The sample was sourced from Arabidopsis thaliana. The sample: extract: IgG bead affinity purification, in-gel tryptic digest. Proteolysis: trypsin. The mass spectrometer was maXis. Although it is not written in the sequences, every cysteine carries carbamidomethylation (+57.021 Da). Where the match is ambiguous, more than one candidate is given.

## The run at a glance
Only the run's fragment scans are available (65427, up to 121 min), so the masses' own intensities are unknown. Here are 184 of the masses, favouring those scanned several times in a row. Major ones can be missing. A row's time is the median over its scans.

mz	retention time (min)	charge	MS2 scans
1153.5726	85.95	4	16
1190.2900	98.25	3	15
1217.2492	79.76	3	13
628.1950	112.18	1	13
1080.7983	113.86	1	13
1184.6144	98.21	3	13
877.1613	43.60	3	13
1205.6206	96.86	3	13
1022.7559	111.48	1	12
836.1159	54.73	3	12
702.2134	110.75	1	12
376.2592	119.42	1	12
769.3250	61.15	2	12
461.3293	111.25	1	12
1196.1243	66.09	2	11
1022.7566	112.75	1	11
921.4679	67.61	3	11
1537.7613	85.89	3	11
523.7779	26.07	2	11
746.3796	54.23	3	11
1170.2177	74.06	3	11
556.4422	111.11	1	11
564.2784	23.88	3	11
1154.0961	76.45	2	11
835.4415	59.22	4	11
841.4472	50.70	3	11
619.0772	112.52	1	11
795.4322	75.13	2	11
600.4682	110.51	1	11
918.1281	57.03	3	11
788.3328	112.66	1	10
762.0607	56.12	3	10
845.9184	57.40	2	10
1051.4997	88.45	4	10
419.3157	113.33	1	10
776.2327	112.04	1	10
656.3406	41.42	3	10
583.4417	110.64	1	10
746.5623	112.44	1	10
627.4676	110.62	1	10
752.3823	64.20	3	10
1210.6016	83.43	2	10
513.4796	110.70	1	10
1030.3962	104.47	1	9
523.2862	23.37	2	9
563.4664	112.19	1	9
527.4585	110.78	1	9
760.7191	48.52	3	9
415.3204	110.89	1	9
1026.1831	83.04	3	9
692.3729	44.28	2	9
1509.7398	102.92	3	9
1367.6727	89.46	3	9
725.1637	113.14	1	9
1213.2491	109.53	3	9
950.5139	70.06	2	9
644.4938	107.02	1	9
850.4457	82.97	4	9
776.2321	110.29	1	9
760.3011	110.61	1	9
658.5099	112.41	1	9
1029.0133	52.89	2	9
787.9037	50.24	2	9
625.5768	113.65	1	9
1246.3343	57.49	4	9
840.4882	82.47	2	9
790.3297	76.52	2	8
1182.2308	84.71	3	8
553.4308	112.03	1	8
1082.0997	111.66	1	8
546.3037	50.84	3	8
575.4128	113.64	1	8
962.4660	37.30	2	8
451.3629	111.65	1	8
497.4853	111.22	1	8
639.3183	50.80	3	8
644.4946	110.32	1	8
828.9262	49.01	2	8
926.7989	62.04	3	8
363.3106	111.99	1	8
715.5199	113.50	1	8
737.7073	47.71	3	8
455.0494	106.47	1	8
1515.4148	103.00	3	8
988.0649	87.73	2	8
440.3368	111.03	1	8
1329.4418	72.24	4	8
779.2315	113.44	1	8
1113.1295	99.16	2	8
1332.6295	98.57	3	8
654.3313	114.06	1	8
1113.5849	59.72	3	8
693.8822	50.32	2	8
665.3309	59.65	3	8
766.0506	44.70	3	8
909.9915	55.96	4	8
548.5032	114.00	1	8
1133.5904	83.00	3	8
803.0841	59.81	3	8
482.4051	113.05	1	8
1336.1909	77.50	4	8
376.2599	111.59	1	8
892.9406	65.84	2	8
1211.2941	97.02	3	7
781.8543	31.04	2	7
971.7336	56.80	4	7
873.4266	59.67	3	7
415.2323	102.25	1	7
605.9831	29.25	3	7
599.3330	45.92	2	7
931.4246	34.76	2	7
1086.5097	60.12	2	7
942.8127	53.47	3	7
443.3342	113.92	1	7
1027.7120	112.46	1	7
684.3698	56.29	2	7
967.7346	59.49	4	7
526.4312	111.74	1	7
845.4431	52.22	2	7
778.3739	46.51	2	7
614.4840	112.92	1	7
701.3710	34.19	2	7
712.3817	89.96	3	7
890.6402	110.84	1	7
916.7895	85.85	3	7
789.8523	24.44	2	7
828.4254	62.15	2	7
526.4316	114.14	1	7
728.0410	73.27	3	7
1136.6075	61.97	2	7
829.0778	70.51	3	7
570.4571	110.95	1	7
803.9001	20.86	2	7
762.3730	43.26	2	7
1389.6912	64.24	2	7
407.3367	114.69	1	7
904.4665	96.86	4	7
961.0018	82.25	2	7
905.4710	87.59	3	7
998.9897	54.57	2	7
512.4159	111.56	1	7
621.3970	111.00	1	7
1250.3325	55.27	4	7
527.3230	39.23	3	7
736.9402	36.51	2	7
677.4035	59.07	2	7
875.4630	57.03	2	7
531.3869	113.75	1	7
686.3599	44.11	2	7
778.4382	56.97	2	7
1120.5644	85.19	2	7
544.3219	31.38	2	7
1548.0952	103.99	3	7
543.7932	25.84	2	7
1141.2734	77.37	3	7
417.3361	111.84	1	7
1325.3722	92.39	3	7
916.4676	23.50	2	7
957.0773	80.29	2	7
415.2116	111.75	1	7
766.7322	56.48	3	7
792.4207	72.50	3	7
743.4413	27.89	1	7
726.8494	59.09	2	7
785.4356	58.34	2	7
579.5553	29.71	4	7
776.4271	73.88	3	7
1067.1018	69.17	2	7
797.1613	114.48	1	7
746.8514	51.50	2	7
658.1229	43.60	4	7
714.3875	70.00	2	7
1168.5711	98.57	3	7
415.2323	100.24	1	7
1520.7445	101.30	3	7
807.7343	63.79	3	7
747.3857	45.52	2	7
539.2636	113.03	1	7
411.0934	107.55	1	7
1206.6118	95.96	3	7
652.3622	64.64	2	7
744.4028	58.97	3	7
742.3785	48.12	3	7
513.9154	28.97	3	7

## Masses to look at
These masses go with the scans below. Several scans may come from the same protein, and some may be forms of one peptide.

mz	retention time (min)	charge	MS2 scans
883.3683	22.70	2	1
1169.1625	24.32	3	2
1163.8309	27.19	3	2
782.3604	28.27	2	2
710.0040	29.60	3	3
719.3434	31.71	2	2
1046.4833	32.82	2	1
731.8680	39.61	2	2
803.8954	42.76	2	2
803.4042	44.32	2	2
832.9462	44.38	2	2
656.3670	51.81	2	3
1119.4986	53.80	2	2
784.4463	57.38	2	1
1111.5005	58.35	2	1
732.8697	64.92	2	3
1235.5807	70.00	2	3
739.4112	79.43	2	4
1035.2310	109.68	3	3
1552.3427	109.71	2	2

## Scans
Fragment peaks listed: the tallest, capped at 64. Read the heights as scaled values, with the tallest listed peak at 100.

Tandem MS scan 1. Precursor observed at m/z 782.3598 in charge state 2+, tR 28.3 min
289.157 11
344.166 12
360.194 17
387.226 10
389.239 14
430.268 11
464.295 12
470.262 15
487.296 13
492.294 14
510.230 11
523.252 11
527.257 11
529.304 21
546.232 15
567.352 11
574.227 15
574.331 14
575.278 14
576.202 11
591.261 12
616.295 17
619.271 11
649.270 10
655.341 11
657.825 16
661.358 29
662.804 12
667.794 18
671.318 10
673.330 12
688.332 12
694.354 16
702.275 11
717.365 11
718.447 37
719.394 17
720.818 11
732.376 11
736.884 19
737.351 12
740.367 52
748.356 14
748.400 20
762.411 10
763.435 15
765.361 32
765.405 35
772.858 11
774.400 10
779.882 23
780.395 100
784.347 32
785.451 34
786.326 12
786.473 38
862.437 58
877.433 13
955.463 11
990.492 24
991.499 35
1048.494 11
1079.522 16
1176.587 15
Leading candidate: TNDGWQNSSSVVNR
Assignment confidence: very high, 99%
Other possibilities: none
Protein: Protein MODIFIER OF SNC1 1 (MOS1, Q9SB63)
Fragment assignments:
289.157 11 y2
344.166 12 unknown
360.194 17 unknown
387.226 10 unknown
389.239 14 unknown
430.268 11 unknown
464.295 12 unknown
470.262 15 unknown
487.296 13 y4
492.294 14 unknown
510.230 11 unknown
523.252 11 unknown
527.257 11 unknown
529.304 21 unknown
546.232 15 a5
567.352 11 unknown
574.227 15 b5
574.331 14 y5
575.278 14 unknown
576.202 11 unknown
591.261 12 unknown
616.295 17 unknown
619.271 11 unknown
649.270 10 unknown
655.341 11 unknown
657.825 16 unknown
661.358 29 y6
662.804 12 unknown
667.794 18 unknown
671.318 10 unknown
673.330 12 unknown
688.332 12 unknown
694.354 16 unknown
702.275 11 b6
717.365 11 unknown
718.447 37 unknown
719.394 17 unknown
720.818 11 unknown
732.376 11 unknown
736.884 19 unknown
737.351 12 unknown
740.367 52 unknown
748.356 14 unknown
748.400 20 y7
762.411 10 unknown
763.435 15 unknown
765.361 32 unknown
765.405 35 unknown
772.858 11 unknown
774.400 10 unknown
779.882 23 unknown
780.395 100 unknown
784.347 32 unknown
785.451 34 unknown
786.326 12 unknown
786.473 38 unknown
862.437 58 y8
877.433 13 unknown
955.463 11 unknown
990.492 24 y9
991.499 35 unknown
1048.494 11 unknown
1079.522 16 unknown
1176.587 15 y10

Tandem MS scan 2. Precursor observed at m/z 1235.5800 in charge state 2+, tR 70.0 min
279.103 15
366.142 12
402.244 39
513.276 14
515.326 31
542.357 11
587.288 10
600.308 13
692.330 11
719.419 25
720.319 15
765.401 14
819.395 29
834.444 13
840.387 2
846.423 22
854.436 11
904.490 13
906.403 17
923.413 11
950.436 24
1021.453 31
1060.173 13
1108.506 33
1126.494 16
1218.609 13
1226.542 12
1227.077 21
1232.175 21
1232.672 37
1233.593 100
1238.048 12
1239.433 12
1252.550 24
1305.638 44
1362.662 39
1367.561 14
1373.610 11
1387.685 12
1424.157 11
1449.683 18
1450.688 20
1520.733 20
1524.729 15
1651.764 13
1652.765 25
Leading candidate: TDFQDIVMASGSDPTADGFIGGIR
Assignment confidence: very high, 99%
Other possibilities: none
Protein: Nuclear pore complex protein NUP205 (NUP205, F4KBW6)
Fragment assignments:
279.103 15 unknown
366.142 12 unknown
402.244 39 y4
513.276 14 unknown
515.326 31 y5
542.357 11 unknown
587.288 10 unknown
600.308 13 unknown
692.330 11 unknown
719.419 25 y7
720.319 15 b6
765.401 14 unknown
819.395 29 b7
834.444 13 y8
840.387 2 unknown
846.423 22 unknown
854.436 11 unknown
904.490 13 unknown
906.403 17 unknown
923.413 11 unknown
950.436 24 b8
1021.453 31 b9
1060.173 13 unknown
1108.506 33 b10
1126.494 16 unknown
1218.609 13 y12
1226.542 12 unknown
1227.077 21 precursor-NH3++
1232.175 21 unknown
1232.672 37 unknown
1233.593 100 unknown
1238.048 12 unknown
1239.433 12 unknown
1252.550 24 b12
1305.638 44 y13
1362.662 39 y14
1367.561 14 b13
1373.610 11 unknown
1387.685 12 unknown
1424.157 11 unknown
1449.683 18 y15
1450.688 20 y15 M+1
1520.733 20 y16
1524.729 15 unknown
1651.764 13 y17
1652.765 25 y17 M+1

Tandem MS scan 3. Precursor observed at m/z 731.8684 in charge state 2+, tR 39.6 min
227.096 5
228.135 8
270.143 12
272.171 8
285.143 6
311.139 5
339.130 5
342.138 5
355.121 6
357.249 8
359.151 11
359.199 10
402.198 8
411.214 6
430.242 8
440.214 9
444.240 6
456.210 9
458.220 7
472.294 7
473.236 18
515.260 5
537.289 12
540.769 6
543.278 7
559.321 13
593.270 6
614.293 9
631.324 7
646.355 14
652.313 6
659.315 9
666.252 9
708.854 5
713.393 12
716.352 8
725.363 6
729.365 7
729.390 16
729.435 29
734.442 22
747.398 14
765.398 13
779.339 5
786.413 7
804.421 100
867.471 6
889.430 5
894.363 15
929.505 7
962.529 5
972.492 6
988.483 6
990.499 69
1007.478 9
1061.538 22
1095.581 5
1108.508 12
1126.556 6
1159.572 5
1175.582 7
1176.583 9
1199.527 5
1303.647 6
Leading candidate: SSLNAWGTSSLSPR
Assignment confidence: very high, 99%
Other possibilities: none
Protein: Protein MODIFIER OF SNC1 1 (MOS1, Q9SB63)
Fragment assignments:
227.096 5 unknown
228.135 8 int LN
270.143 12 b3-H2O
272.171 8 y2
285.143 6 unknown
311.139 5 unknown
339.130 5 unknown
342.138 5 unknown
355.121 6 unknown
357.249 8 unknown
359.151 11 unknown
359.199 10 unknown
402.198 8 b4
411.214 6 unknown
430.242 8 unknown
440.214 9 unknown
444.240 6 unknown
456.210 9 b5-NH3
458.220 7 unknown
472.294 7 unknown
473.236 18 b5
515.260 5 unknown
537.289 12 unknown
540.769 6 unknown
543.278 7 unknown
559.321 13 y5
593.270 6 unknown
614.293 9 unknown
631.324 7 a6
646.355 14 y6
652.313 6 unknown
659.315 9 b6
666.252 9 unknown
708.854 5 unknown
713.393 12 unknown
716.352 8 unknown
725.363 6 unknown
729.365 7 unknown
729.390 16 y7-H2O
729.435 29 unknown
734.442 22 unknown
747.398 14 y7
765.398 13 unknown
779.339 5 unknown
786.413 7 y8-H2O
804.421 100 y8
867.471 6 unknown
889.430 5 unknown
894.363 15 unknown
929.505 7 unknown
962.529 5 unknown
972.492 6 y9-H2O
988.483 6 unknown
990.499 69 y9
1007.478 9 unknown
1061.538 22 y10
1095.581 5 unknown
1108.508 12 unknown
1126.556 6 unknown
1159.572 5 unknown
1175.582 7 y11
1176.583 9 y11 M+1
1199.527 5 unknown
1303.647 6 unknown

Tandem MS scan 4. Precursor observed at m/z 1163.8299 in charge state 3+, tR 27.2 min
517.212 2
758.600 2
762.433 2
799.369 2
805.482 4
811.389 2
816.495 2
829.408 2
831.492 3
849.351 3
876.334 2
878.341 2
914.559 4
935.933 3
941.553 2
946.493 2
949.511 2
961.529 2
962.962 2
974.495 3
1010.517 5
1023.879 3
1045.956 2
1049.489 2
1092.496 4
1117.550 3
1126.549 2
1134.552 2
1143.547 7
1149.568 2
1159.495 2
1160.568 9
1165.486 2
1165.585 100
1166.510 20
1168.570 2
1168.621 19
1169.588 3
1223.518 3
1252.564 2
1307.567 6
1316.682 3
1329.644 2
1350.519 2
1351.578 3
Leading candidate: NMEAASNASPADM(ox)PTDPGSHSSNATNSVEPTGGSGK
Assignment confidence: low, 60%
Other possibilities: none
Protein: Protein MODIFIER OF SNC1 1 (MOS1, Q9SB63), if the peptide is right
Fragment assignments:
517.212 2 b5
758.600 2 unknown
762.433 2 unknown
799.369 2 unknown
805.482 4 unknown
811.389 2 unknown
816.495 2 unknown
829.408 2 unknown
831.492 3 unknown
849.351 3 unknown
876.334 2 unknown
878.341 2 unknown
914.559 4 unknown
935.933 3 y20++
941.553 2 unknown
946.493 2 unknown
949.511 2 unknown
961.529 2 unknown
962.962 2 unknown
974.495 3 unknown
1010.517 5 unknown
1023.879 3 unknown
1045.956 2 unknown
1049.489 2 unknown
1092.496 4 y23++
1117.550 3 unknown
1126.549 2 unknown
1134.552 2 unknown
1143.547 7 unknown
1149.568 2 unknown
1159.495 2 unknown
1160.568 9 unknown
1165.486 2 unknown
1165.585 100 unknown
1166.510 20 unknown
1168.570 2 unknown
1168.621 19 unknown
1169.588 3 unknown
1223.518 3 y25++
1252.564 2 unknown
1307.567 6 y27++
1316.682 3 unknown
1329.644 2 unknown
1350.519 2 unknown
1351.578 3 unknown

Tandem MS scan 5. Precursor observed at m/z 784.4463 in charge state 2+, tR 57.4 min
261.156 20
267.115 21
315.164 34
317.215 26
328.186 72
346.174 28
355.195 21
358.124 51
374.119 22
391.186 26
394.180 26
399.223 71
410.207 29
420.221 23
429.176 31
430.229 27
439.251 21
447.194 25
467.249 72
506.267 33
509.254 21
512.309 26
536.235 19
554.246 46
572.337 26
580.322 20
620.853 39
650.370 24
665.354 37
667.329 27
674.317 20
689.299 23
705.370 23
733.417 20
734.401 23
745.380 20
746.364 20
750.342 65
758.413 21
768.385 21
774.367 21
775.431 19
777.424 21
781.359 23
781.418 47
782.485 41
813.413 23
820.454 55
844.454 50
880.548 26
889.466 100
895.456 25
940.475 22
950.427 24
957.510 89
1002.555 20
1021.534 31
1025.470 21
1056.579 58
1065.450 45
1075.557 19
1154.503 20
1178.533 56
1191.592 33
Leading candidate: DLVAIVHSSLLGTSR
Assignment confidence: very high, 99%
Other possibilities: none
Protein: Nuclear pore complex protein NUP205 (NUP205, F4KBW6)
Fragment assignments:
261.156 20 unknown
267.115 21 unknown
315.164 34 unknown
317.215 26 unknown
328.186 72 b3
346.174 28 y3-NH3
355.195 21 unknown
358.124 51 unknown
374.119 22 unknown
391.186 26 unknown
394.180 26 unknown
399.223 71 b4
410.207 29 unknown
420.221 23 y4
429.176 31 unknown
430.229 27 unknown
439.251 21 unknown
447.194 25 unknown
467.249 72 unknown
506.267 33 unknown
509.254 21 unknown
512.309 26 b5
536.235 19 unknown
554.246 46 unknown
572.337 26 unknown
580.322 20 unknown
620.853 39 y12++
650.370 24 unknown
665.354 37 unknown
667.329 27 unknown
674.317 20 unknown
689.299 23 unknown
705.370 23 unknown
733.417 20 y7
734.401 23 unknown
745.380 20 unknown
746.364 20 unknown
750.342 65 unknown
758.413 21 unknown
768.385 21 unknown
774.367 21 unknown
775.431 19 precursor-H2O++
777.424 21 unknown
781.359 23 unknown
781.418 47 unknown
782.485 41 unknown
813.413 23 unknown
820.454 55 y8
844.454 50 unknown
880.548 26 unknown
889.466 100 unknown
895.456 25 unknown
940.475 22 y9-NH3
950.427 24 unknown
957.510 89 y9
1002.555 20 unknown
1021.534 31 unknown
1025.470 21 unknown
1056.579 58 y10
1065.450 45 unknown
1075.557 19 unknown
1154.503 20 unknown
1178.533 56 unknown
1191.592 33 unknown

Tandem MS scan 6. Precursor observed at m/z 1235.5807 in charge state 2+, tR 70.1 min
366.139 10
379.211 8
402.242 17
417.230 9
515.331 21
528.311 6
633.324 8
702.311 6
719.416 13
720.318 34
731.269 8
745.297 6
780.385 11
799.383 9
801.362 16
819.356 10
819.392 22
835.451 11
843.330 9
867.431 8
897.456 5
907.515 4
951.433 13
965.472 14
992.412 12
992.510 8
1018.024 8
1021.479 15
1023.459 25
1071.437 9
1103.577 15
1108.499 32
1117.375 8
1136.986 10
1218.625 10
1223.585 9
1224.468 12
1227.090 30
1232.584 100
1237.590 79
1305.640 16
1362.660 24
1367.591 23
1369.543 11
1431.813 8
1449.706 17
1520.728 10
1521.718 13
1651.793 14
The same precursor as scan 2 and at about the same time. Shared peaks include that scan's y5, y7, y12, y13, y14, y15, y16 and y17.
Leading candidate: TDFQDIVMASGSDPTADGFIGGIR
Assignment confidence: high, 90%
Other possibilities: none
Protein: Nuclear pore complex protein NUP205 (NUP205, F4KBW6)
Fragment assignments:
366.139 10 unknown
379.211 8 unknown
402.242 17 y4
417.230 9 unknown
515.331 21 y5
528.311 6 unknown
633.324 8 unknown
702.311 6 b6-H2O
719.416 13 y7
720.318 34 b6
731.269 8 unknown
745.297 6 unknown
780.385 11 unknown
799.383 9 unknown
801.362 16 b7-H2O
819.356 10 unknown
819.392 22 b7
835.451 11 unknown
843.330 9 unknown
867.431 8 unknown
897.456 5 unknown
907.515 4 unknown
951.433 13 unknown
965.472 14 unknown
992.412 12 unknown
992.510 8 unknown
1018.024 8 unknown
1021.479 15 b9
1023.459 25 unknown
1071.437 9 unknown
1103.577 15 y11
1108.499 32 b10
1117.375 8 unknown
1136.986 10 unknown
1218.625 10 y12
1223.585 9 unknown
1224.468 12 unknown
1227.090 30 precursor-NH3++
1232.584 100 unknown
1237.590 79 unknown
1305.640 16 y13
1362.660 24 y14
1367.591 23 b13
1369.543 11 unknown
1431.813 8 unknown
1449.706 17 y15
1520.728 10 y16
1521.718 13 y16 M+1
1651.793 14 y17

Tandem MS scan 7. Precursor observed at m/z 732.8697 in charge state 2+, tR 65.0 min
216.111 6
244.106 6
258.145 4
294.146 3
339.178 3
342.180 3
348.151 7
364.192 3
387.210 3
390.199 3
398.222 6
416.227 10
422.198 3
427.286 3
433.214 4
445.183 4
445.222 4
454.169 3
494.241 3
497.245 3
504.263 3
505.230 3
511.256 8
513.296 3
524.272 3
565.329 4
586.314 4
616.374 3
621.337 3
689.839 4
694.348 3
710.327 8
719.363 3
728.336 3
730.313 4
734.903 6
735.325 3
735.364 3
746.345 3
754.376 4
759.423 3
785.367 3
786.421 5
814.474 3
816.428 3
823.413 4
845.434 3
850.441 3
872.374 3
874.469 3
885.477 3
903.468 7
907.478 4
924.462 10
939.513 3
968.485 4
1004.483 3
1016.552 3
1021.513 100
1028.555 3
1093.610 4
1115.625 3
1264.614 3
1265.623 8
Leading candidate: SIGWPTLFDCIR
Assignment confidence: very high, 99%
Other possibilities: none
Protein: Nuclear pore complex protein NUP205 (NUP205, F4KBW6)
Fragment assignments:
216.111 6 unknown
244.106 6 unknown
258.145 4 b3
294.146 3 unknown
339.178 3 unknown
342.180 3 unknown
348.151 7 unknown
364.192 3 unknown
387.210 3 unknown
390.199 3 unknown
398.222 6 unknown
416.227 10 unknown
422.198 3 unknown
427.286 3 unknown
433.214 4 unknown
445.183 4 unknown
445.222 4 unknown
454.169 3 unknown
494.241 3 unknown
497.245 3 unknown
504.263 3 unknown
505.230 3 unknown
511.256 8 y8++
513.296 3 unknown
524.272 3 unknown
565.329 4 unknown
586.314 4 unknown
616.374 3 unknown
621.337 3 unknown
689.839 4 unknown
694.348 3 unknown
710.327 8 y5
719.363 3 unknown
728.336 3 unknown
730.313 4 unknown
734.903 6 unknown
735.325 3 unknown
735.364 3 unknown
746.345 3 unknown
754.376 4 unknown
759.423 3 unknown
785.367 3 unknown
786.421 5 unknown
814.474 3 unknown
816.428 3 unknown
823.413 4 y6
845.434 3 unknown
850.441 3 unknown
872.374 3 unknown
874.469 3 unknown
885.477 3 unknown
903.468 7 unknown
907.478 4 unknown
924.462 10 y7
939.513 3 unknown
968.485 4 unknown
1004.483 3 y8-NH3
1016.552 3 unknown
1021.513 100 y8
1028.555 3 unknown
1093.610 4 unknown
1115.625 3 unknown
1264.614 3 y10
1265.623 8 unknown
Probably mixed in: AFEVLNSLEVWR, 2+, precursor 731.89. Ions: b8 874.469, y7 903.468, y8 1016.552, y9 1115.625

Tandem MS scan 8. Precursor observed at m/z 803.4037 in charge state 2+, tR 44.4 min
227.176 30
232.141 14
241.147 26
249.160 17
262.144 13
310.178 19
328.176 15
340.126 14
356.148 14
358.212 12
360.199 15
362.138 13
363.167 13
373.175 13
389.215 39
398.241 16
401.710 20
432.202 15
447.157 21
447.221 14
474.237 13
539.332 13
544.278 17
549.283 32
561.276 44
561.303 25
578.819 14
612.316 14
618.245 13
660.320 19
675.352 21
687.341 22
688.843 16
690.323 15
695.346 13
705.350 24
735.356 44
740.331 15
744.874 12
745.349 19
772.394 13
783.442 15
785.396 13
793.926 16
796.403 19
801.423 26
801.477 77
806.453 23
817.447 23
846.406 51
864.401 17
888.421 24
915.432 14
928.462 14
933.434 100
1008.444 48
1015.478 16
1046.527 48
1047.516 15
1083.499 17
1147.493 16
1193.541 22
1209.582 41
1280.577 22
Leading candidate: LLVSSNQEWGLM(ox)GR
Assignment confidence: very high, 99%
Other possibilities: none
Protein: Nuclear pore complex protein NUP205 (NUP205, F4KBW6)
Fragment assignments:
227.176 30 b2
232.141 14 y2
241.147 26 unknown
249.160 17 unknown
262.144 13 unknown
310.178 19 unknown
328.176 15 unknown
340.126 14 unknown
356.148 14 unknown
358.212 12 unknown
360.199 15 unknown
362.138 13 unknown
363.167 13 unknown
373.175 13 unknown
389.215 39 unknown
398.241 16 unknown
401.710 20 unknown
432.202 15 unknown
447.157 21 unknown
447.221 14 unknown
474.237 13 unknown
539.332 13 unknown
544.278 17 unknown
549.283 32 y5
561.276 44 unknown
561.303 25 unknown
578.819 14 unknown
612.316 14 unknown
618.245 13 unknown
660.320 19 unknown
675.352 21 unknown
687.341 22 unknown
688.843 16 unknown
690.323 15 y12++
695.346 13 unknown
705.350 24 unknown
735.356 44 y6
740.331 15 unknown
744.874 12 unknown
745.349 19 unknown
772.394 13 unknown
783.442 15 unknown
785.396 13 unknown
793.926 16 unknown
796.403 19 unknown
801.423 26 unknown
801.477 77 unknown
806.453 23 unknown
817.447 23 unknown
846.406 51 unknown
864.401 17 y7
888.421 24 unknown
915.432 14 unknown
928.462 14 y8-CH4SO
933.434 100 unknown
1008.444 48 unknown
1015.478 16 unknown
1046.527 48 unknown
1047.516 15 unknown
1083.499 17 unknown
1147.493 16 unknown
1193.541 22 y10
1209.582 41 unknown
1280.577 22 y11

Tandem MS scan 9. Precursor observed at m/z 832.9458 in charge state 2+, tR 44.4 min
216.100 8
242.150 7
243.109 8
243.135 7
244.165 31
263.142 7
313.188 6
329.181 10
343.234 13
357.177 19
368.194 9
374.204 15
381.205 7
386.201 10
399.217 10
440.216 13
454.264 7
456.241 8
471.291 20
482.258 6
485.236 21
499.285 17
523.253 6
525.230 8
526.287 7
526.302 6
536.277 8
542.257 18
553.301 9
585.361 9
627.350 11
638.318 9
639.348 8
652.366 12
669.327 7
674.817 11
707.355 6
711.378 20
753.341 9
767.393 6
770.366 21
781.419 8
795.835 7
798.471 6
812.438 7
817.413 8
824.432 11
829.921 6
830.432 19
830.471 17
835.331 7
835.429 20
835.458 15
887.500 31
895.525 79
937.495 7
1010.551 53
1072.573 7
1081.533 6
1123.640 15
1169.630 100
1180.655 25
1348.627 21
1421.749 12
Leading candidate: LENQGLDPNVEIVPK
Assignment confidence: very high, 99%
Other possibilities: none
Protein: Protein MODIFIER OF SNC1 1 (MOS1, Q9SB63)
Fragment assignments:
216.100 8 unknown
242.150 7 unknown
243.109 8 int NQ
243.135 7 b2
244.165 31 y2
263.142 7 unknown
313.188 6 unknown
329.181 10 a3
343.234 13 y3
357.177 19 b3
368.194 9 unknown
374.204 15 unknown
381.205 7 unknown
386.201 10 unknown
399.217 10 unknown
440.216 13 int LDPN
454.264 7 unknown
456.241 8 unknown
471.291 20 unknown
482.258 6 unknown
485.236 21 b4
499.285 17 unknown
523.253 6 unknown
525.230 8 b5-NH3
526.287 7 unknown
526.302 6 unknown
536.277 8 unknown
542.257 18 b5
553.301 9 int PNVEI
585.361 9 y5
627.350 11 unknown
638.318 9 b6-NH3
639.348 8 unknown
652.366 12 int PNVEIV
669.327 7 unknown
674.817 11 unknown
707.355 6 unknown
711.378 20 unknown
753.341 9 b7-NH3
767.393 6 y14-H2O++
770.366 21 b7
781.419 8 unknown
795.835 7 unknown
798.471 6 y7
812.438 7 unknown
817.413 8 unknown
824.432 11 precursor-NH3++
829.921 6 unknown
830.432 19 unknown
830.471 17 unknown
835.331 7 unknown
835.429 20 unknown
835.458 15 unknown
887.500 31 unknown
895.525 79 y8
937.495 7 unknown
1010.551 53 y9
1072.573 7 unknown
1081.533 6 unknown
1123.640 15 y10
1169.630 100 unknown
1180.655 25 y11
1348.627 21 unknown
1421.749 12 unknown

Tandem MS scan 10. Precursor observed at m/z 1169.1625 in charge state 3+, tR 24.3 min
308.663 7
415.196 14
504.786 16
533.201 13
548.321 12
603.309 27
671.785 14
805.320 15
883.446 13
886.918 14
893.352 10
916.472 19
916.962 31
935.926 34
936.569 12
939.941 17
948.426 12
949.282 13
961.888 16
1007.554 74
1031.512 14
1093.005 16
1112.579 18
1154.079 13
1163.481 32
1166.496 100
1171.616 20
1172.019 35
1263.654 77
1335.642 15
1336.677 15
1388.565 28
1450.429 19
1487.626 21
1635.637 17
Leading candidate: NM(ox)EAASNASPADM(ox)PTDPGSHSSNATNSVEPTGGSGK
Assignment confidence: low, 60%
Other possibilities: none
Protein: Protein MODIFIER OF SNC1 1 (MOS1, Q9SB63), if the peptide is right
Fragment assignments:
308.663 7 unknown
415.196 14 unknown
504.786 16 unknown
533.201 13 b5
548.321 12 unknown
603.309 27 y7
671.785 14 unknown
805.320 15 b8
883.446 13 unknown
886.918 14 unknown
893.352 10 unknown
916.472 19 unknown
916.962 31 unknown
935.926 34 y20++
936.569 12 unknown
939.941 17 unknown
948.426 12 unknown
949.282 13 unknown
961.888 16 unknown
1007.554 74 unknown
1031.512 14 unknown
1093.005 16 unknown
1112.579 18 unknown
1154.079 13 unknown
1163.481 32 precursor-NH3+++
1166.496 100 unknown
1171.616 20 unknown
1172.019 35 unknown
1263.654 77 unknown
1335.642 15 unknown
1336.677 15 unknown
1388.565 28 unknown
1450.429 19 unknown
1487.626 21 unknown
1635.637 17 b16

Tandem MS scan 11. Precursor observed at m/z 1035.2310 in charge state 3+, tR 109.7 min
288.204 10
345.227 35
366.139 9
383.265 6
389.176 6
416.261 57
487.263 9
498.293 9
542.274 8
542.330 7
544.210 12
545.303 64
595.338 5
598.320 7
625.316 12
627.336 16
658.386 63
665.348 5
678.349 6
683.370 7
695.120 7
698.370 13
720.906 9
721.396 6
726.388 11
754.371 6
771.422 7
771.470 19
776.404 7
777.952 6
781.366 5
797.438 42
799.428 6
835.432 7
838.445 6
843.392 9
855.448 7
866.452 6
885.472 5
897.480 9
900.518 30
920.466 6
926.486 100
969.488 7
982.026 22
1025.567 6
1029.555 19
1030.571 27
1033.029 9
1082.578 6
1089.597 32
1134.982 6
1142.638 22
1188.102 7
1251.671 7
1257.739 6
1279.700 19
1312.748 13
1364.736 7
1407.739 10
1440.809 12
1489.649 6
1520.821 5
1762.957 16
Leading candidate: AVVLDEGLEPDLIADIQGLLEELIEAGLR
Assignment confidence: very high, 99%
Other possibilities: none
Protein: Nuclear pore complex protein NUP205 (NUP205, F4KBW6)
Fragment assignments:
288.204 10 y2
345.227 35 y3
366.139 9 unknown
383.265 6 b4
389.176 6 unknown
416.261 57 y4
487.263 9 unknown
498.293 9 b5
542.274 8 unknown
542.330 7 unknown
544.210 12 unknown
545.303 64 y5
595.338 5 unknown
598.320 7 unknown
625.316 12 int PDLIAD
627.336 16 b6
658.386 63 y6
665.348 5 unknown
678.349 6 unknown
683.370 7 unknown
695.120 7 unknown
698.370 13 unknown
720.906 9 y13++
721.396 6 unknown
726.388 11 unknown
754.371 6 unknown
771.422 7 unknown
771.470 19 y7
776.404 7 unknown
777.952 6 unknown
781.366 5 unknown
797.438 42 b8
799.428 6 unknown
835.432 7 unknown
838.445 6 unknown
843.392 9 unknown
855.448 7 unknown
866.452 6 unknown
885.472 5 unknown
897.480 9 unknown
900.518 30 y8
920.466 6 unknown
926.486 100 b9
969.488 7 unknown
982.026 22 unknown
1025.567 6 unknown
1029.555 19 y9
1030.571 27 unknown
1033.029 9 unknown
1082.578 6 unknown
1089.597 32 y20++
1134.982 6 unknown
1142.638 22 y10
1188.102 7 unknown
1251.671 7 unknown
1257.739 6 unknown
1279.700 19 unknown
1312.748 13 y12
1364.736 7 b13
1407.739 10 unknown
1440.809 12 y13
1489.649 6 unknown
1520.821 5 unknown
1762.957 16 unknown

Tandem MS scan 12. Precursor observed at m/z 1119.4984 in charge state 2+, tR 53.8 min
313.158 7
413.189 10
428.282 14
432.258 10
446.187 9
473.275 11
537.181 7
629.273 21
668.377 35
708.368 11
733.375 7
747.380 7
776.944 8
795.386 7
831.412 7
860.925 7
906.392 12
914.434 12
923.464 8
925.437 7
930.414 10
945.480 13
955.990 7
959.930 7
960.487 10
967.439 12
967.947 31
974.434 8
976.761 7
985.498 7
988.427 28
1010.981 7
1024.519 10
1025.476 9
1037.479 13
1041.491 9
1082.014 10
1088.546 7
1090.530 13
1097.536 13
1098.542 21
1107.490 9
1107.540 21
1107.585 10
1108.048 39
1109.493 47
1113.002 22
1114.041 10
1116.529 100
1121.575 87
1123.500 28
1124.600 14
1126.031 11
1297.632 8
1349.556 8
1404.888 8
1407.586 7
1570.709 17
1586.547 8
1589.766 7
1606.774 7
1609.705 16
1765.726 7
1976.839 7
Leading candidate: TSDPLDGSM(ox)QTEESDRPLPF
Assignment confidence: moderate, 65%
Other possibilities: none
Protein: Nuclear pore complex protein NUP205 (NUP205, F4KBW6), if the peptide is right
Fragment assignments:
313.158 7 unknown
413.189 10 unknown
428.282 14 unknown
432.258 10 unknown
446.187 9 unknown
473.275 11 y4
537.181 7 unknown
629.273 21 b6
668.377 35 unknown
708.368 11 unknown
733.375 7 unknown
747.380 7 unknown
776.944 8 unknown
795.386 7 unknown
831.412 7 unknown
860.925 7 unknown
906.392 12 unknown
914.434 12 unknown
923.464 8 unknown
925.437 7 unknown
930.414 10 unknown
945.480 13 unknown
955.990 7 unknown
959.930 7 unknown
960.487 10 y8
967.439 12 unknown
967.947 31 y17++
974.434 8 unknown
976.761 7 unknown
985.498 7 unknown
988.427 28 b18++
1010.981 7 unknown
1024.519 10 unknown
1025.476 9 y18++
1037.479 13 unknown
1041.491 9 unknown
1082.014 10 unknown
1088.546 7 unknown
1090.530 13 unknown
1097.536 13 unknown
1098.542 21 unknown
1107.490 9 unknown
1107.540 21 unknown
1107.585 10 unknown
1108.048 39 unknown
1109.493 47 unknown
1113.002 22 unknown
1114.041 10 unknown
1116.529 100 unknown
1121.575 87 unknown
1123.500 28 unknown
1124.600 14 unknown
1126.031 11 unknown
1297.632 8 unknown
1349.556 8 unknown
1404.888 8 unknown
1407.586 7 b13
1570.709 17 unknown
1586.547 8 unknown
1589.766 7 unknown
1606.774 7 unknown
1609.705 16 y14
1765.726 7 b16
1976.839 7 unknown

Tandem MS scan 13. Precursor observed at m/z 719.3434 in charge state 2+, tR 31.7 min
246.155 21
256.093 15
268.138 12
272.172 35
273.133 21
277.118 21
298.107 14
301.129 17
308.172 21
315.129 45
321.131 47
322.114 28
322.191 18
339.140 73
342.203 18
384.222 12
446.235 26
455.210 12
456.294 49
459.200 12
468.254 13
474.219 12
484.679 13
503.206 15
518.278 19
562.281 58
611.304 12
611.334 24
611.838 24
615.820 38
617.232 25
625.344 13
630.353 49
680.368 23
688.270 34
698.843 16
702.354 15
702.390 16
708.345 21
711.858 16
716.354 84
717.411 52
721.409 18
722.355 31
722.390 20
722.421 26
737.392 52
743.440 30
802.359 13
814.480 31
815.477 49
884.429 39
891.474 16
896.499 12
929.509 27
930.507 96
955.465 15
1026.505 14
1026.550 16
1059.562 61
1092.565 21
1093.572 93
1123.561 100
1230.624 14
Leading candidate: NAEPAAM(ox)GGTSIFR
Assignment confidence: very high, 99%
Other possibilities: none
Protein: Protein MODIFIER OF SNC1 1 (MOS1, Q9SB63)
Fragment assignments:
246.155 21 unknown
256.093 15 unknown
268.138 12 unknown
272.172 35 unknown
273.133 21 unknown
277.118 21 unknown
298.107 14 b3-NH3
301.129 17 unknown
308.172 21 unknown
315.129 45 b3
321.131 47 unknown
322.114 28 unknown
322.191 18 y2
339.140 73 unknown
342.203 18 unknown
384.222 12 unknown
446.235 26 unknown
455.210 12 unknown
456.294 49 unknown
459.200 12 unknown
468.254 13 unknown
474.219 12 unknown
484.679 13 unknown
503.206 15 unknown
518.278 19 unknown
562.281 58 y11++
611.304 12 unknown
611.334 24 unknown
611.838 24 unknown
615.820 38 unknown
617.232 25 unknown
625.344 13 unknown
630.353 49 unknown
680.368 23 y6
688.270 34 unknown
698.843 16 unknown
702.354 15 unknown
702.390 16 unknown
708.345 21 unknown
711.858 16 unknown
716.354 84 unknown
717.411 52 unknown
721.409 18 unknown
722.355 31 unknown
722.390 20 unknown
722.421 26 unknown
737.392 52 y7
743.440 30 unknown
802.359 13 unknown
814.480 31 unknown
815.477 49 unknown
884.429 39 y8
891.474 16 unknown
896.499 12 unknown
929.509 27 unknown
930.507 96 unknown
955.465 15 y9
1026.505 14 y10
1026.550 16 unknown
1059.562 61 y11-CH4SO
1092.565 21 unknown
1093.572 93 unknown
1123.561 100 y11
1230.624 14 unknown

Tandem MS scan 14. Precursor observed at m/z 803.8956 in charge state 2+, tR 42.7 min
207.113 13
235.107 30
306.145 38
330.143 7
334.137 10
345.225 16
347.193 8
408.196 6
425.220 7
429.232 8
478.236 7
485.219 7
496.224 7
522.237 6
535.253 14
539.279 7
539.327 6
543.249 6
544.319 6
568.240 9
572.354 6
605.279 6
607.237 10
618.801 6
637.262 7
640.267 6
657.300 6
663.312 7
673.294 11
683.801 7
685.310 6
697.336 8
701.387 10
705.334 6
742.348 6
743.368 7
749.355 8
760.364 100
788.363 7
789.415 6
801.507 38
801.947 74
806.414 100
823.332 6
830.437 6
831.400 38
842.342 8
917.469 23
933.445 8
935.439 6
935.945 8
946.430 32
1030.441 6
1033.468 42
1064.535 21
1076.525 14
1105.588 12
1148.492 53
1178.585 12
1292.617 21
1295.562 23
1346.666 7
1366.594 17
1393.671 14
Leading candidate: NVTNNFSEENILGR
Assignment confidence: high, 90%
Other possibilities: none
Protein: Receptor-like kinase TMK3 (TMK3, Q9SIT1)
Fragment assignments:
207.113 13 unknown
235.107 30 unknown
306.145 38 unknown
330.143 7 unknown
334.137 10 unknown
345.225 16 y3
347.193 8 unknown
408.196 6 unknown
425.220 7 unknown
429.232 8 unknown
478.236 7 unknown
485.219 7 unknown
496.224 7 unknown
522.237 6 unknown
535.253 14 unknown
539.279 7 unknown
539.327 6 unknown
543.249 6 b5
544.319 6 unknown
568.240 9 unknown
572.354 6 y5
605.279 6 unknown
607.237 10 unknown
618.801 6 unknown
637.262 7 unknown
640.267 6 unknown
657.300 6 unknown
663.312 7 unknown
673.294 11 b6-NH3
683.801 7 unknown
685.310 6 unknown
697.336 8 y12++
701.387 10 y6
705.334 6 unknown
742.348 6 unknown
743.368 7 unknown
749.355 8 unknown
760.364 100 unknown
788.363 7 unknown
789.415 6 unknown
801.507 38 unknown
801.947 74 unknown
806.414 100 unknown
823.332 6 unknown
830.437 6 y7
831.400 38 unknown
842.342 8 unknown
917.469 23 y8
933.445 8 unknown
935.439 6 unknown
935.945 8 unknown
946.430 32 unknown
1030.441 6 unknown
1033.468 42 unknown
1064.535 21 y9
1076.525 14 unknown
1105.588 12 unknown
1148.492 53 unknown
1178.585 12 y10
1292.617 21 y11
1295.562 23 unknown
1346.666 7 unknown
1366.594 17 unknown
1393.671 14 y12

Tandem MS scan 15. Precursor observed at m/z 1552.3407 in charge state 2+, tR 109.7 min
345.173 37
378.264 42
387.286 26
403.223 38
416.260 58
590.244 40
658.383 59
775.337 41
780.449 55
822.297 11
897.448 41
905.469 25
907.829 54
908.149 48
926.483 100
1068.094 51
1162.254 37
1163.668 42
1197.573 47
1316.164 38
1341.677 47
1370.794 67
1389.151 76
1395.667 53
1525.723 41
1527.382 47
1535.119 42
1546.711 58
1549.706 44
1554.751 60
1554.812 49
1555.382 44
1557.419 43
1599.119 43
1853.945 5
Same neutral mass as scan 11, in a different charge state and at about the same time. Shared peaks include scan 11's b9, y4 and y6.
Leading candidate: AVVLDEGLEPDLIADIQGLLEELIEAGLR
Assignment confidence: low, 60%
Other possibilities: none
Protein: Nuclear pore complex protein NUP205 (NUP205, F4KBW6), if the peptide is right
Fragment assignments:
345.173 37 unknown
378.264 42 unknown
387.286 26 unknown
403.223 38 unknown
416.260 58 y4
590.244 40 unknown
658.383 59 y6
775.337 41 unknown
780.449 55 unknown
822.297 11 unknown
897.448 41 unknown
905.469 25 unknown
907.829 54 unknown
908.149 48 unknown
926.483 100 b9
1068.094 51 unknown
1162.254 37 unknown
1163.668 42 unknown
1197.573 47 unknown
1316.164 38 unknown
1341.677 47 unknown
1370.794 67 unknown
1389.151 76 unknown
1395.667 53 unknown
1525.723 41 unknown
1527.382 47 unknown
1535.119 42 unknown
1546.711 58 unknown
1549.706 44 unknown
1554.751 60 unknown
1554.812 49 unknown
1555.382 44 unknown
1557.419 43 unknown
1599.119 43 unknown
1853.945 5 unknown

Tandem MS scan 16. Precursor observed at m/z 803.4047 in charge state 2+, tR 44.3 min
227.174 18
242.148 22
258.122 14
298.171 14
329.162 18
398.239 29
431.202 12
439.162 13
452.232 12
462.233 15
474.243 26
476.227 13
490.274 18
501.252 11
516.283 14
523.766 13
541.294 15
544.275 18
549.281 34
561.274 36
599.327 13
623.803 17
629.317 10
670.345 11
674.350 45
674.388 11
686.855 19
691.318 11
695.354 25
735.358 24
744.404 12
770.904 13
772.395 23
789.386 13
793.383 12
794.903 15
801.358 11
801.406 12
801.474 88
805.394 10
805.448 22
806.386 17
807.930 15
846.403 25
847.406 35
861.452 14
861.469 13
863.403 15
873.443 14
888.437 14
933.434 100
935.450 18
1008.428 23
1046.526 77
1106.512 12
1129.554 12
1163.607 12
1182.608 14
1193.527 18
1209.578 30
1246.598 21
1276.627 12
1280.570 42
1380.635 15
The same precursor as scan 8 and at about the same time. Shared peaks include that scan's b2, y5, y6, y10 and y11.
Leading candidate: LLVSSNQEWGLM(ox)GR
Assignment confidence: high, 90%
Other possibilities: none
Protein: Nuclear pore complex protein NUP205 (NUP205, F4KBW6)
Fragment assignments:
227.174 18 b2
242.148 22 unknown
258.122 14 unknown
298.171 14 unknown
329.162 18 unknown
398.239 29 unknown
431.202 12 unknown
439.162 13 unknown
452.232 12 unknown
462.233 15 unknown
474.243 26 unknown
476.227 13 unknown
490.274 18 unknown
501.252 11 unknown
516.283 14 unknown
523.766 13 unknown
541.294 15 unknown
544.275 18 unknown
549.281 34 y5
561.274 36 unknown
599.327 13 unknown
623.803 17 unknown
629.317 10 unknown
670.345 11 unknown
674.350 45 unknown
674.388 11 unknown
686.855 19 unknown
691.318 11 unknown
695.354 25 unknown
735.358 24 y6
744.404 12 unknown
770.904 13 unknown
772.395 23 unknown
789.386 13 unknown
793.383 12 unknown
794.903 15 precursor-NH3++
801.358 11 unknown
801.406 12 unknown
801.474 88 unknown
805.394 10 unknown
805.448 22 unknown
806.386 17 unknown
807.930 15 unknown
846.403 25 y7-H2O
847.406 35 unknown
861.452 14 unknown
861.469 13 unknown
863.403 15 unknown
873.443 14 unknown
888.437 14 unknown
933.434 100 unknown
935.450 18 unknown
1008.428 23 unknown
1046.526 77 unknown
1106.512 12 y9
1129.554 12 unknown
1163.607 12 unknown
1182.608 14 unknown
1193.527 18 y10
1209.578 30 unknown
1246.598 21 unknown
1276.627 12 unknown
1280.570 42 y11
1380.635 15 unknown

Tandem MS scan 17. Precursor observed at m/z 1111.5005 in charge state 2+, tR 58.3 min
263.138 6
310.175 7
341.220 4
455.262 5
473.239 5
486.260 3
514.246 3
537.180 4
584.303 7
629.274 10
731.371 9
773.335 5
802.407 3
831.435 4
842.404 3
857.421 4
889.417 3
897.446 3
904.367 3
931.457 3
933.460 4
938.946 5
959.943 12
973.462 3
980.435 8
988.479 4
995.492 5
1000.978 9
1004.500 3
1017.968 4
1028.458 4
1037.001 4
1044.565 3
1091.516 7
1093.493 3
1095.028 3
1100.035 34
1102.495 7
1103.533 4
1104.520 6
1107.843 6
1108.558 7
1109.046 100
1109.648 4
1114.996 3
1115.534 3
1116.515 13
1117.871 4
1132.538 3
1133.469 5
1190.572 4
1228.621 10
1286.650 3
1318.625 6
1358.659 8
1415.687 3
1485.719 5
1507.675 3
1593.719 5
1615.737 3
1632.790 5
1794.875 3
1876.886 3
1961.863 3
Leading candidate: TSDPLDGSMQTEESDRPLPF
Assignment confidence: high, 90%
Other possibilities: none
Protein: Nuclear pore complex protein NUP205 (NUP205, F4KBW6)
Fragment assignments:
263.138 6 y2
310.175 7 unknown
341.220 4 unknown
455.262 5 y4-H2O
473.239 5 unknown
486.260 3 unknown
514.246 3 b5
537.180 4 unknown
584.303 7 unknown
629.274 10 b6
731.371 9 unknown
773.335 5 b8
802.407 3 unknown
831.435 4 y7
842.404 3 unknown
857.421 4 unknown
889.417 3 unknown
897.446 3 unknown
904.367 3 b9
931.457 3 unknown
933.460 4 unknown
938.946 5 unknown
959.943 12 y17++
973.462 3 unknown
980.435 8 b18++
988.479 4 unknown
995.492 5 unknown
1000.978 9 unknown
1004.500 3 unknown
1017.968 4 unknown
1028.458 4 unknown
1037.001 4 unknown
1044.565 3 unknown
1091.516 7 unknown
1093.493 3 unknown
1095.028 3 unknown
1100.035 34 unknown
1102.495 7 precursor-H2O++
1103.533 4 unknown
1104.520 6 unknown
1107.843 6 unknown
1108.558 7 unknown
1109.046 100 unknown
1109.648 4 unknown
1114.996 3 unknown
1115.534 3 unknown
1116.515 13 unknown
1117.871 4 unknown
1132.538 3 unknown
1133.469 5 b11
1190.572 4 y10
1228.621 10 unknown
1286.650 3 unknown
1318.625 6 y11
1358.659 8 unknown
1415.687 3 unknown
1485.719 5 unknown
1507.675 3 unknown
1593.719 5 y14
1615.737 3 unknown
1632.790 5 unknown
1794.875 3 unknown
1876.886 3 unknown
1961.863 3 unknown

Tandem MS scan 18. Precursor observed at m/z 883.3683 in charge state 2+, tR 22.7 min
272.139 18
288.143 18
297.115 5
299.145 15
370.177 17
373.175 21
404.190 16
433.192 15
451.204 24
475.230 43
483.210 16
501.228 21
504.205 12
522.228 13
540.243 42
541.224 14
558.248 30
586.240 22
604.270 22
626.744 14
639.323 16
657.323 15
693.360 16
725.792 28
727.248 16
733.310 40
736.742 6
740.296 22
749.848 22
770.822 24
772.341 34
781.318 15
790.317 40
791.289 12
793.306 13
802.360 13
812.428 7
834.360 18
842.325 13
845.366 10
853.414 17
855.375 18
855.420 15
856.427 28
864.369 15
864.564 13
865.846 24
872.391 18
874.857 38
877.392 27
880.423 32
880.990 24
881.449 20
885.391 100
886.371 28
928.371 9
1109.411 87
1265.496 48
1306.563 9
Leading candidate: SVEGQGVDCTEEANDR
Assignment confidence: very high, 99%
Other possibilities: none
Protein: Protein MODIFIER OF SNC1 1 (MOS1, Q9SB63)
Fragment assignments:
272.139 18 y2-H2O
288.143 18 unknown
297.115 5 unknown
299.145 15 unknown
370.177 17 unknown
373.175 21 b4
404.190 16 y3
433.192 15 unknown
451.204 24 unknown
475.230 43 y4
483.210 16 unknown
501.228 21 b5
504.205 12 unknown
522.228 13 unknown
540.243 42 b6-H2O
541.224 14 b6-NH3
558.248 30 b6
586.240 22 unknown
604.270 22 y5
626.744 14 unknown
639.323 16 unknown
657.323 15 b7
693.360 16 unknown
725.792 28 y13++
727.248 16 unknown
733.310 40 y6
736.742 6 unknown
740.296 22 unknown
749.848 22 unknown
770.822 24 unknown
772.341 34 b8
781.318 15 y14-H2O++
790.317 40 y14++
791.289 12 unknown
793.306 13 unknown
802.360 13 unknown
812.428 7 unknown
834.360 18 y7
842.325 13 unknown
845.366 10 unknown
853.414 17 unknown
855.375 18 unknown
855.420 15 unknown
856.427 28 unknown
864.369 15 unknown
864.564 13 unknown
865.846 24 unknown
872.391 18 unknown
874.857 38 precursor-NH3++
877.392 27 unknown
880.423 32 unknown
880.990 24 unknown
881.449 20 unknown
885.391 100 unknown
886.371 28 unknown
928.371 9 unknown
1109.411 87 y9
1265.496 48 y11
1306.563 9 unknown

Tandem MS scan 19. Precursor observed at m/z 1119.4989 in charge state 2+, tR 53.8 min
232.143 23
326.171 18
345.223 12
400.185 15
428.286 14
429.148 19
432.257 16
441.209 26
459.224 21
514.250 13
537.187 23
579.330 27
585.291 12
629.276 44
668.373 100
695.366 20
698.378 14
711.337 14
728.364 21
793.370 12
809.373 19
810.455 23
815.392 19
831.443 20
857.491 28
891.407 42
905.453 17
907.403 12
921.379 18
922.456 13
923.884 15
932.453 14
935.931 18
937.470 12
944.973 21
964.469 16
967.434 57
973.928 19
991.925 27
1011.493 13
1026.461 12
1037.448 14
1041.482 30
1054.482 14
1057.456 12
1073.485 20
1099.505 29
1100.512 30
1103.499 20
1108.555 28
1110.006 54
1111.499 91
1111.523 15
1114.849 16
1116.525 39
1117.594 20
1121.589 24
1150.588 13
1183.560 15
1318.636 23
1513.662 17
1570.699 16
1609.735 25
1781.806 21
Leading candidate: TSDPLDGSM(ox)QTEESDRPLPF
Assignment confidence: very low, 35%
Other possibilities: none
Protein: Nuclear pore complex protein NUP205 (NUP205, F4KBW6), if the peptide is right
Fragment assignments:
232.143 23 unknown
326.171 18 unknown
345.223 12 unknown
400.185 15 unknown
428.286 14 unknown
429.148 19 unknown
432.257 16 unknown
441.209 26 unknown
459.224 21 unknown
514.250 13 b5
537.187 23 unknown
579.330 27 unknown
585.291 12 unknown
629.276 44 b6
668.373 100 unknown
695.366 20 unknown
698.378 14 unknown
711.337 14 unknown
728.364 21 unknown
793.370 12 unknown
809.373 19 unknown
810.455 23 unknown
815.392 19 unknown
831.443 20 y7
857.491 28 unknown
891.407 42 unknown
905.453 17 unknown
907.403 12 unknown
921.379 18 unknown
922.456 13 unknown
923.884 15 unknown
932.453 14 unknown
935.931 18 unknown
937.470 12 unknown
944.973 21 unknown
964.469 16 unknown
967.434 57 unknown
973.928 19 unknown
991.925 27 unknown
1011.493 13 unknown
1026.461 12 unknown
1037.448 14 unknown
1041.482 30 unknown
1054.482 14 unknown
1057.456 12 unknown
1073.485 20 unknown
1099.505 29 unknown
1100.512 30 unknown
1103.499 20 unknown
1108.555 28 unknown
1110.006 54 unknown
1111.499 91 unknown
1111.523 15 unknown
1114.849 16 unknown
1116.525 39 unknown
1117.594 20 unknown
1121.589 24 unknown
1150.588 13 unknown
1183.560 15 unknown
1318.636 23 y11
1513.662 17 unknown
1570.699 16 unknown
1609.735 25 y14
1781.806 21 unknown

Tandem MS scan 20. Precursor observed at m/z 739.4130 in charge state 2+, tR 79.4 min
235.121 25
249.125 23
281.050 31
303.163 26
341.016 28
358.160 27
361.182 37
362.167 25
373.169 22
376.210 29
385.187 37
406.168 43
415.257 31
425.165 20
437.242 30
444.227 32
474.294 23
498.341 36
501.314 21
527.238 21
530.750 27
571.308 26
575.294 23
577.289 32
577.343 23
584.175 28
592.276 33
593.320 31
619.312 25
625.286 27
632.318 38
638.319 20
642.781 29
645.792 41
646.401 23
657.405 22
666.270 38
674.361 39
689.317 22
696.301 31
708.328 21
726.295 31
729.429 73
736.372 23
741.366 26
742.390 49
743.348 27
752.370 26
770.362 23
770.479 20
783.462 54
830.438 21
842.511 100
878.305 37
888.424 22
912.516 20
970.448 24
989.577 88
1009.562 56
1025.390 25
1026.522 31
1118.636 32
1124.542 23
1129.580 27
Leading candidate: NVFQFLLDNVLR
Assignment confidence: high, 90%
Other possibilities: none
Protein: Nuclear pore complex protein NUP205 (NUP205, F4KBW6)
Fragment assignments:
235.121 25 unknown
249.125 23 unknown
281.050 31 unknown
303.163 26 unknown
341.016 28 unknown
358.160 27 unknown
361.182 37 b3
362.167 25 unknown
373.169 22 unknown
376.210 29 unknown
385.187 37 unknown
406.168 43 unknown
415.257 31 unknown
425.165 20 unknown
437.242 30 unknown
444.227 32 unknown
474.294 23 unknown
498.341 36 unknown
501.314 21 y4
527.238 21 unknown
530.750 27 unknown
571.308 26 unknown
575.294 23 unknown
577.289 32 unknown
577.343 23 unknown
584.175 28 unknown
592.276 33 unknown
593.320 31 unknown
619.312 25 unknown
625.286 27 unknown
632.318 38 unknown
638.319 20 unknown
642.781 29 unknown
645.792 41 unknown
646.401 23 unknown
657.405 22 unknown
666.270 38 unknown
674.361 39 unknown
689.317 22 unknown
696.301 31 unknown
708.328 21 unknown
726.295 31 unknown
729.429 73 y6
736.372 23 unknown
741.366 26 unknown
742.390 49 unknown
743.348 27 unknown
752.370 26 unknown
770.362 23 unknown
770.479 20 unknown
783.462 54 unknown
830.438 21 unknown
842.511 100 y7
878.305 37 unknown
888.424 22 unknown
912.516 20 unknown
970.448 24 unknown
989.577 88 y8
1009.562 56 unknown
1025.390 25 unknown
1026.522 31 unknown
1118.636 32 unknown
1124.542 23 unknown
1129.580 27 unknown

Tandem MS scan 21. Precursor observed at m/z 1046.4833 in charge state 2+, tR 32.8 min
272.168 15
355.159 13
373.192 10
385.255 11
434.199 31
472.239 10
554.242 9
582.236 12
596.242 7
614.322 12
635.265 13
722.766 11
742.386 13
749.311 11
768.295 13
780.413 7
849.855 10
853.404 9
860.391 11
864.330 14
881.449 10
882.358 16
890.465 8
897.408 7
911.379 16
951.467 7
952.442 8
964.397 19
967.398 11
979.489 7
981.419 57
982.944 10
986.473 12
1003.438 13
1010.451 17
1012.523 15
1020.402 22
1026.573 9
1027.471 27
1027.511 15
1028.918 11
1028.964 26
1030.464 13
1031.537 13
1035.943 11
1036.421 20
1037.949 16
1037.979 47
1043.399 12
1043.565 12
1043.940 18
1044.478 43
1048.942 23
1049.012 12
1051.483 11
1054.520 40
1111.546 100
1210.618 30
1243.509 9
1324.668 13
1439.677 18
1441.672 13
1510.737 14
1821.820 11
Leading candidate: TSTEYAN(deam)NVGPSQQDNLPR
Assignment confidence: high, 95%
Other possibilities: none
Protein: Protein MODIFIER OF SNC1 1 (MOS1, Q9SB63)
Fragment assignments:
272.168 15 y2
355.159 13 unknown
373.192 10 unknown
385.255 11 y3
434.199 31 unknown
472.239 10 unknown
554.242 9 a5
582.236 12 b5
596.242 7 unknown
614.322 12 y5
635.265 13 b6-H2O
722.766 11 unknown
742.386 13 y6
749.311 11 unknown
768.295 13 b7
780.413 7 unknown
849.855 10 unknown
853.404 9 y7-NH3
860.391 11 unknown
864.330 14 b8-H2O
881.449 10 unknown
882.358 16 b8
890.465 8 unknown
897.408 7 unknown
911.379 16 unknown
951.467 7 unknown
952.442 8 y17++
964.397 19 b9-NH3
967.398 11 unknown
979.489 7 unknown
981.419 57 b9
982.944 10 unknown
986.473 12 unknown
1003.438 13 unknown
1010.451 17 unknown
1012.523 15 unknown
1020.402 22 unknown
1026.573 9 unknown
1027.471 27 unknown
1027.511 15 unknown
1028.918 11 unknown
1028.964 26 unknown
1030.464 13 unknown
1031.537 13 unknown
1035.943 11 unknown
1036.421 20 unknown
1037.949 16 unknown
1037.979 47 precursor-NH3++
1043.399 12 unknown
1043.565 12 unknown
1043.940 18 unknown
1044.478 43 unknown
1048.942 23 unknown
1049.012 12 unknown
1051.483 11 unknown
1054.520 40 y9
1111.546 100 y10
1210.618 30 y11
1243.509 9 unknown
1324.668 13 y12
1439.677 18 y13
1441.672 13 unknown
1510.737 14 y14
1821.820 11 unknown

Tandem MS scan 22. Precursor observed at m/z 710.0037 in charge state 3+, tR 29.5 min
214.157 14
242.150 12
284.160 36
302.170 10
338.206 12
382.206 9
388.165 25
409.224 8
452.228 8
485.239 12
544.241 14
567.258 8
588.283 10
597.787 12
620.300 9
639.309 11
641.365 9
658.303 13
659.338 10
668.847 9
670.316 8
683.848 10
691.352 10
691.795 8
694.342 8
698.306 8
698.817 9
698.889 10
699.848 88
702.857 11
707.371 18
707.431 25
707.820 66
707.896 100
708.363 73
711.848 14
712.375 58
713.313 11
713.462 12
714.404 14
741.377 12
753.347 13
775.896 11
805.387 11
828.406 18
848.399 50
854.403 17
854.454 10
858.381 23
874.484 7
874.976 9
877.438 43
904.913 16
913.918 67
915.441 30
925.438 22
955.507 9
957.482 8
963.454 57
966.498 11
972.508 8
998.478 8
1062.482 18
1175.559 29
Leading candidate: TTVMSGSSHTTLATNTESFR
Assignment confidence: high, 90%
Other possibilities: none
Protein: Protein MODIFIER OF SNC1 1 (MOS1, Q9SB63)
Fragment assignments:
214.157 14 unknown
242.150 12 unknown
284.160 36 b3-H2O
302.170 10 b3
338.206 12 unknown
382.206 9 unknown
388.165 25 unknown
409.224 8 y3
452.228 8 unknown
485.239 12 unknown
544.241 14 unknown
567.258 8 unknown
588.283 10 unknown
597.787 12 unknown
620.300 9 unknown
639.309 11 y5
641.365 9 unknown
658.303 13 unknown
659.338 10 unknown
668.847 9 unknown
670.316 8 unknown
683.848 10 unknown
691.352 10 unknown
691.795 8 unknown
694.342 8 unknown
698.306 8 unknown
698.817 9 unknown
698.889 10 unknown
699.848 88 unknown
702.857 11 unknown
707.371 18 unknown
707.431 25 unknown
707.820 66 unknown
707.896 100 unknown
708.363 73 unknown
711.848 14 unknown
712.375 58 unknown
713.313 11 unknown
713.462 12 unknown
714.404 14 unknown
741.377 12 unknown
753.347 13 y6
775.896 11 unknown
805.387 11 unknown
828.406 18 unknown
848.399 50 y16++
854.403 17 y7
854.454 10 unknown
858.381 23 unknown
874.484 7 unknown
874.976 9 unknown
877.438 43 unknown
904.913 16 y17-H2O++
913.918 67 y17++
915.441 30 unknown
925.438 22 y8
955.507 9 unknown
957.482 8 unknown
963.454 57 y18++
966.498 11 unknown
972.508 8 unknown
998.478 8 unknown
1062.482 18 unknown
1175.559 29 unknown
Probably mixed in: QILM(ox)SSGSTTFTK, 2+, precursor 708.86. Ions: b2 242.150, y7 741.377, y8 828.406, y9 915.441, y10 1062.482, y11 1175.559

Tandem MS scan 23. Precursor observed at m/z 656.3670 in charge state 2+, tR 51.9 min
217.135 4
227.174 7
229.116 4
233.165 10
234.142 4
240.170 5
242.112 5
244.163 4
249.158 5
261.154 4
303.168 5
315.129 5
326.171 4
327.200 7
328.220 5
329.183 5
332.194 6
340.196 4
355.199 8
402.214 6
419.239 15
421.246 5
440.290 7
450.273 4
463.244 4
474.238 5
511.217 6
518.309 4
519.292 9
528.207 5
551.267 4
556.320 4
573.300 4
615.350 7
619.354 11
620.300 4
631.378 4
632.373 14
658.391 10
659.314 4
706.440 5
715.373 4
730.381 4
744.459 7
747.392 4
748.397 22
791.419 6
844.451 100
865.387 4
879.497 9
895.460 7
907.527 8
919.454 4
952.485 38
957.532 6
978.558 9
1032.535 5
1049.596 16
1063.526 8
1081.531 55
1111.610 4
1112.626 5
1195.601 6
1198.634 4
Leading candidate: ISGPIPDLSGLSR
Assignment confidence: very high, 99%
Other possibilities: none
Protein: Receptor-like kinase TMK3 (TMK3, Q9SIT1)
Fragment assignments:
217.135 4 unknown
227.174 7 unknown
229.116 4 unknown
233.165 10 unknown
234.142 4 unknown
240.170 5 unknown
242.112 5 int SGP
244.163 4 unknown
249.158 5 unknown
261.154 4 unknown
303.168 5 unknown
315.129 5 unknown
326.171 4 int IPD
327.200 7 a4
328.220 5 unknown
329.183 5 unknown
332.194 6 unknown
340.196 4 unknown
355.199 8 b4
402.214 6 unknown
419.239 15 unknown
421.246 5 unknown
440.290 7 unknown
450.273 4 b5-H2O
463.244 4 unknown
474.238 5 unknown
511.217 6 unknown
518.309 4 unknown
519.292 9 y5
528.207 5 unknown
551.267 4 unknown
556.320 4 unknown
573.300 4 unknown
615.350 7 y6-NH3
619.354 11 unknown
620.300 4 unknown
631.378 4 unknown
632.373 14 y6
658.391 10 unknown
659.314 4 unknown
706.440 5 unknown
715.373 4 unknown
730.381 4 y7-NH3
744.459 7 unknown
747.392 4 y7
748.397 22 unknown
791.419 6 unknown
844.451 100 y8
865.387 4 unknown
879.497 9 unknown
895.460 7 unknown
907.527 8 unknown
919.454 4 unknown
952.485 38 unknown
957.532 6 y9
978.558 9 unknown
1032.535 5 unknown
1049.596 16 unknown
1063.526 8 unknown
1081.531 55 unknown
1111.610 4 y11
1112.626 5 unknown
1195.601 6 unknown
1198.634 4 y12

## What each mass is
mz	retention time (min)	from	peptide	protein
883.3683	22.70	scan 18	SVEGQGVDCTEEANDR	MOS1
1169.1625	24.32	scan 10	NM(ox)EAASNASPADM(ox)PTDPGSHSSNATNSVEPTGGSGK (uncertain)	MOS1, if the peptide is right
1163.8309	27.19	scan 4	NMEAASNASPADM(ox)PTDPGSHSSNATNSVEPTGGSGK (uncertain)	MOS1, if the peptide is right
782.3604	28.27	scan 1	TNDGWQNSSSVVNR	MOS1
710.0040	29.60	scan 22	TTVMSGSSHTTLATNTESFR	MOS1
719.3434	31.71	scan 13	NAEPAAM(ox)GGTSIFR	MOS1
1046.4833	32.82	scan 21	TSTEYAN(deam)NVGPSQQDNLPR	MOS1
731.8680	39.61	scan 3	SSLNAWGTSSLSPR	MOS1
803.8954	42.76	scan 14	NVTNNFSEENILGR	TMK3
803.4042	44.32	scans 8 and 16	LLVSSNQEWGLM(ox)GR	NUP205
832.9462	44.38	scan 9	LENQGLDPNVEIVPK	MOS1
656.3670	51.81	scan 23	ISGPIPDLSGLSR	TMK3
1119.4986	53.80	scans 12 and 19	TSDPLDGSM(ox)QTEESDRPLPF (uncertain)	NUP205, if the peptide is right
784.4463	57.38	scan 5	DLVAIVHSSLLGTSR	NUP205
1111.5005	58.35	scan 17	TSDPLDGSMQTEESDRPLPF	NUP205
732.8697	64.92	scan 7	SIGWPTLFDCIR	NUP205
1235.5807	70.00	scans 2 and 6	TDFQDIVMASGSDPTADGFIGGIR	NUP205
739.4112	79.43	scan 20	NVFQFLLDNVLR	NUP205
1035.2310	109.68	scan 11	AVVLDEGLEPDLIADIQGLLEELIEAGLR	NUP205
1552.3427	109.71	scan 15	AVVLDEGLEPDLIADIQGLLEELIEAGLR (uncertain)	NUP205, if the peptide is right

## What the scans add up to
- Scans 1, 3, 9, 13, 18, 21 and 22: 7 peptides of Protein MODIFIER OF SNC1 1 (MOS1, Q9SB63). These scans cover residues 38-52, 61-74, 224-239, 520-533, 581-594, 623-642 and 764-782 of its 1412 residues. Scans 4 and 10 may belong here too.
- Scans 2, 5, 6, 7, 8, 11, 16, 17 and 20: 7 peptides of Nuclear pore complex protein NUP205 (NUP205, F4KBW6). These scans cover residues 6-20, 97-110, 140-168, 294-317, 359-370, 422-441 and 507-518 of its 1838 residues. Scans 12, 15 and 19 may belong here too.
- Scans 14 and 23: 2 peptides of Receptor-like kinase TMK3 (TMK3, Q9SIT1). These scans cover residues 101-113 and 580-593 of its 943 residues.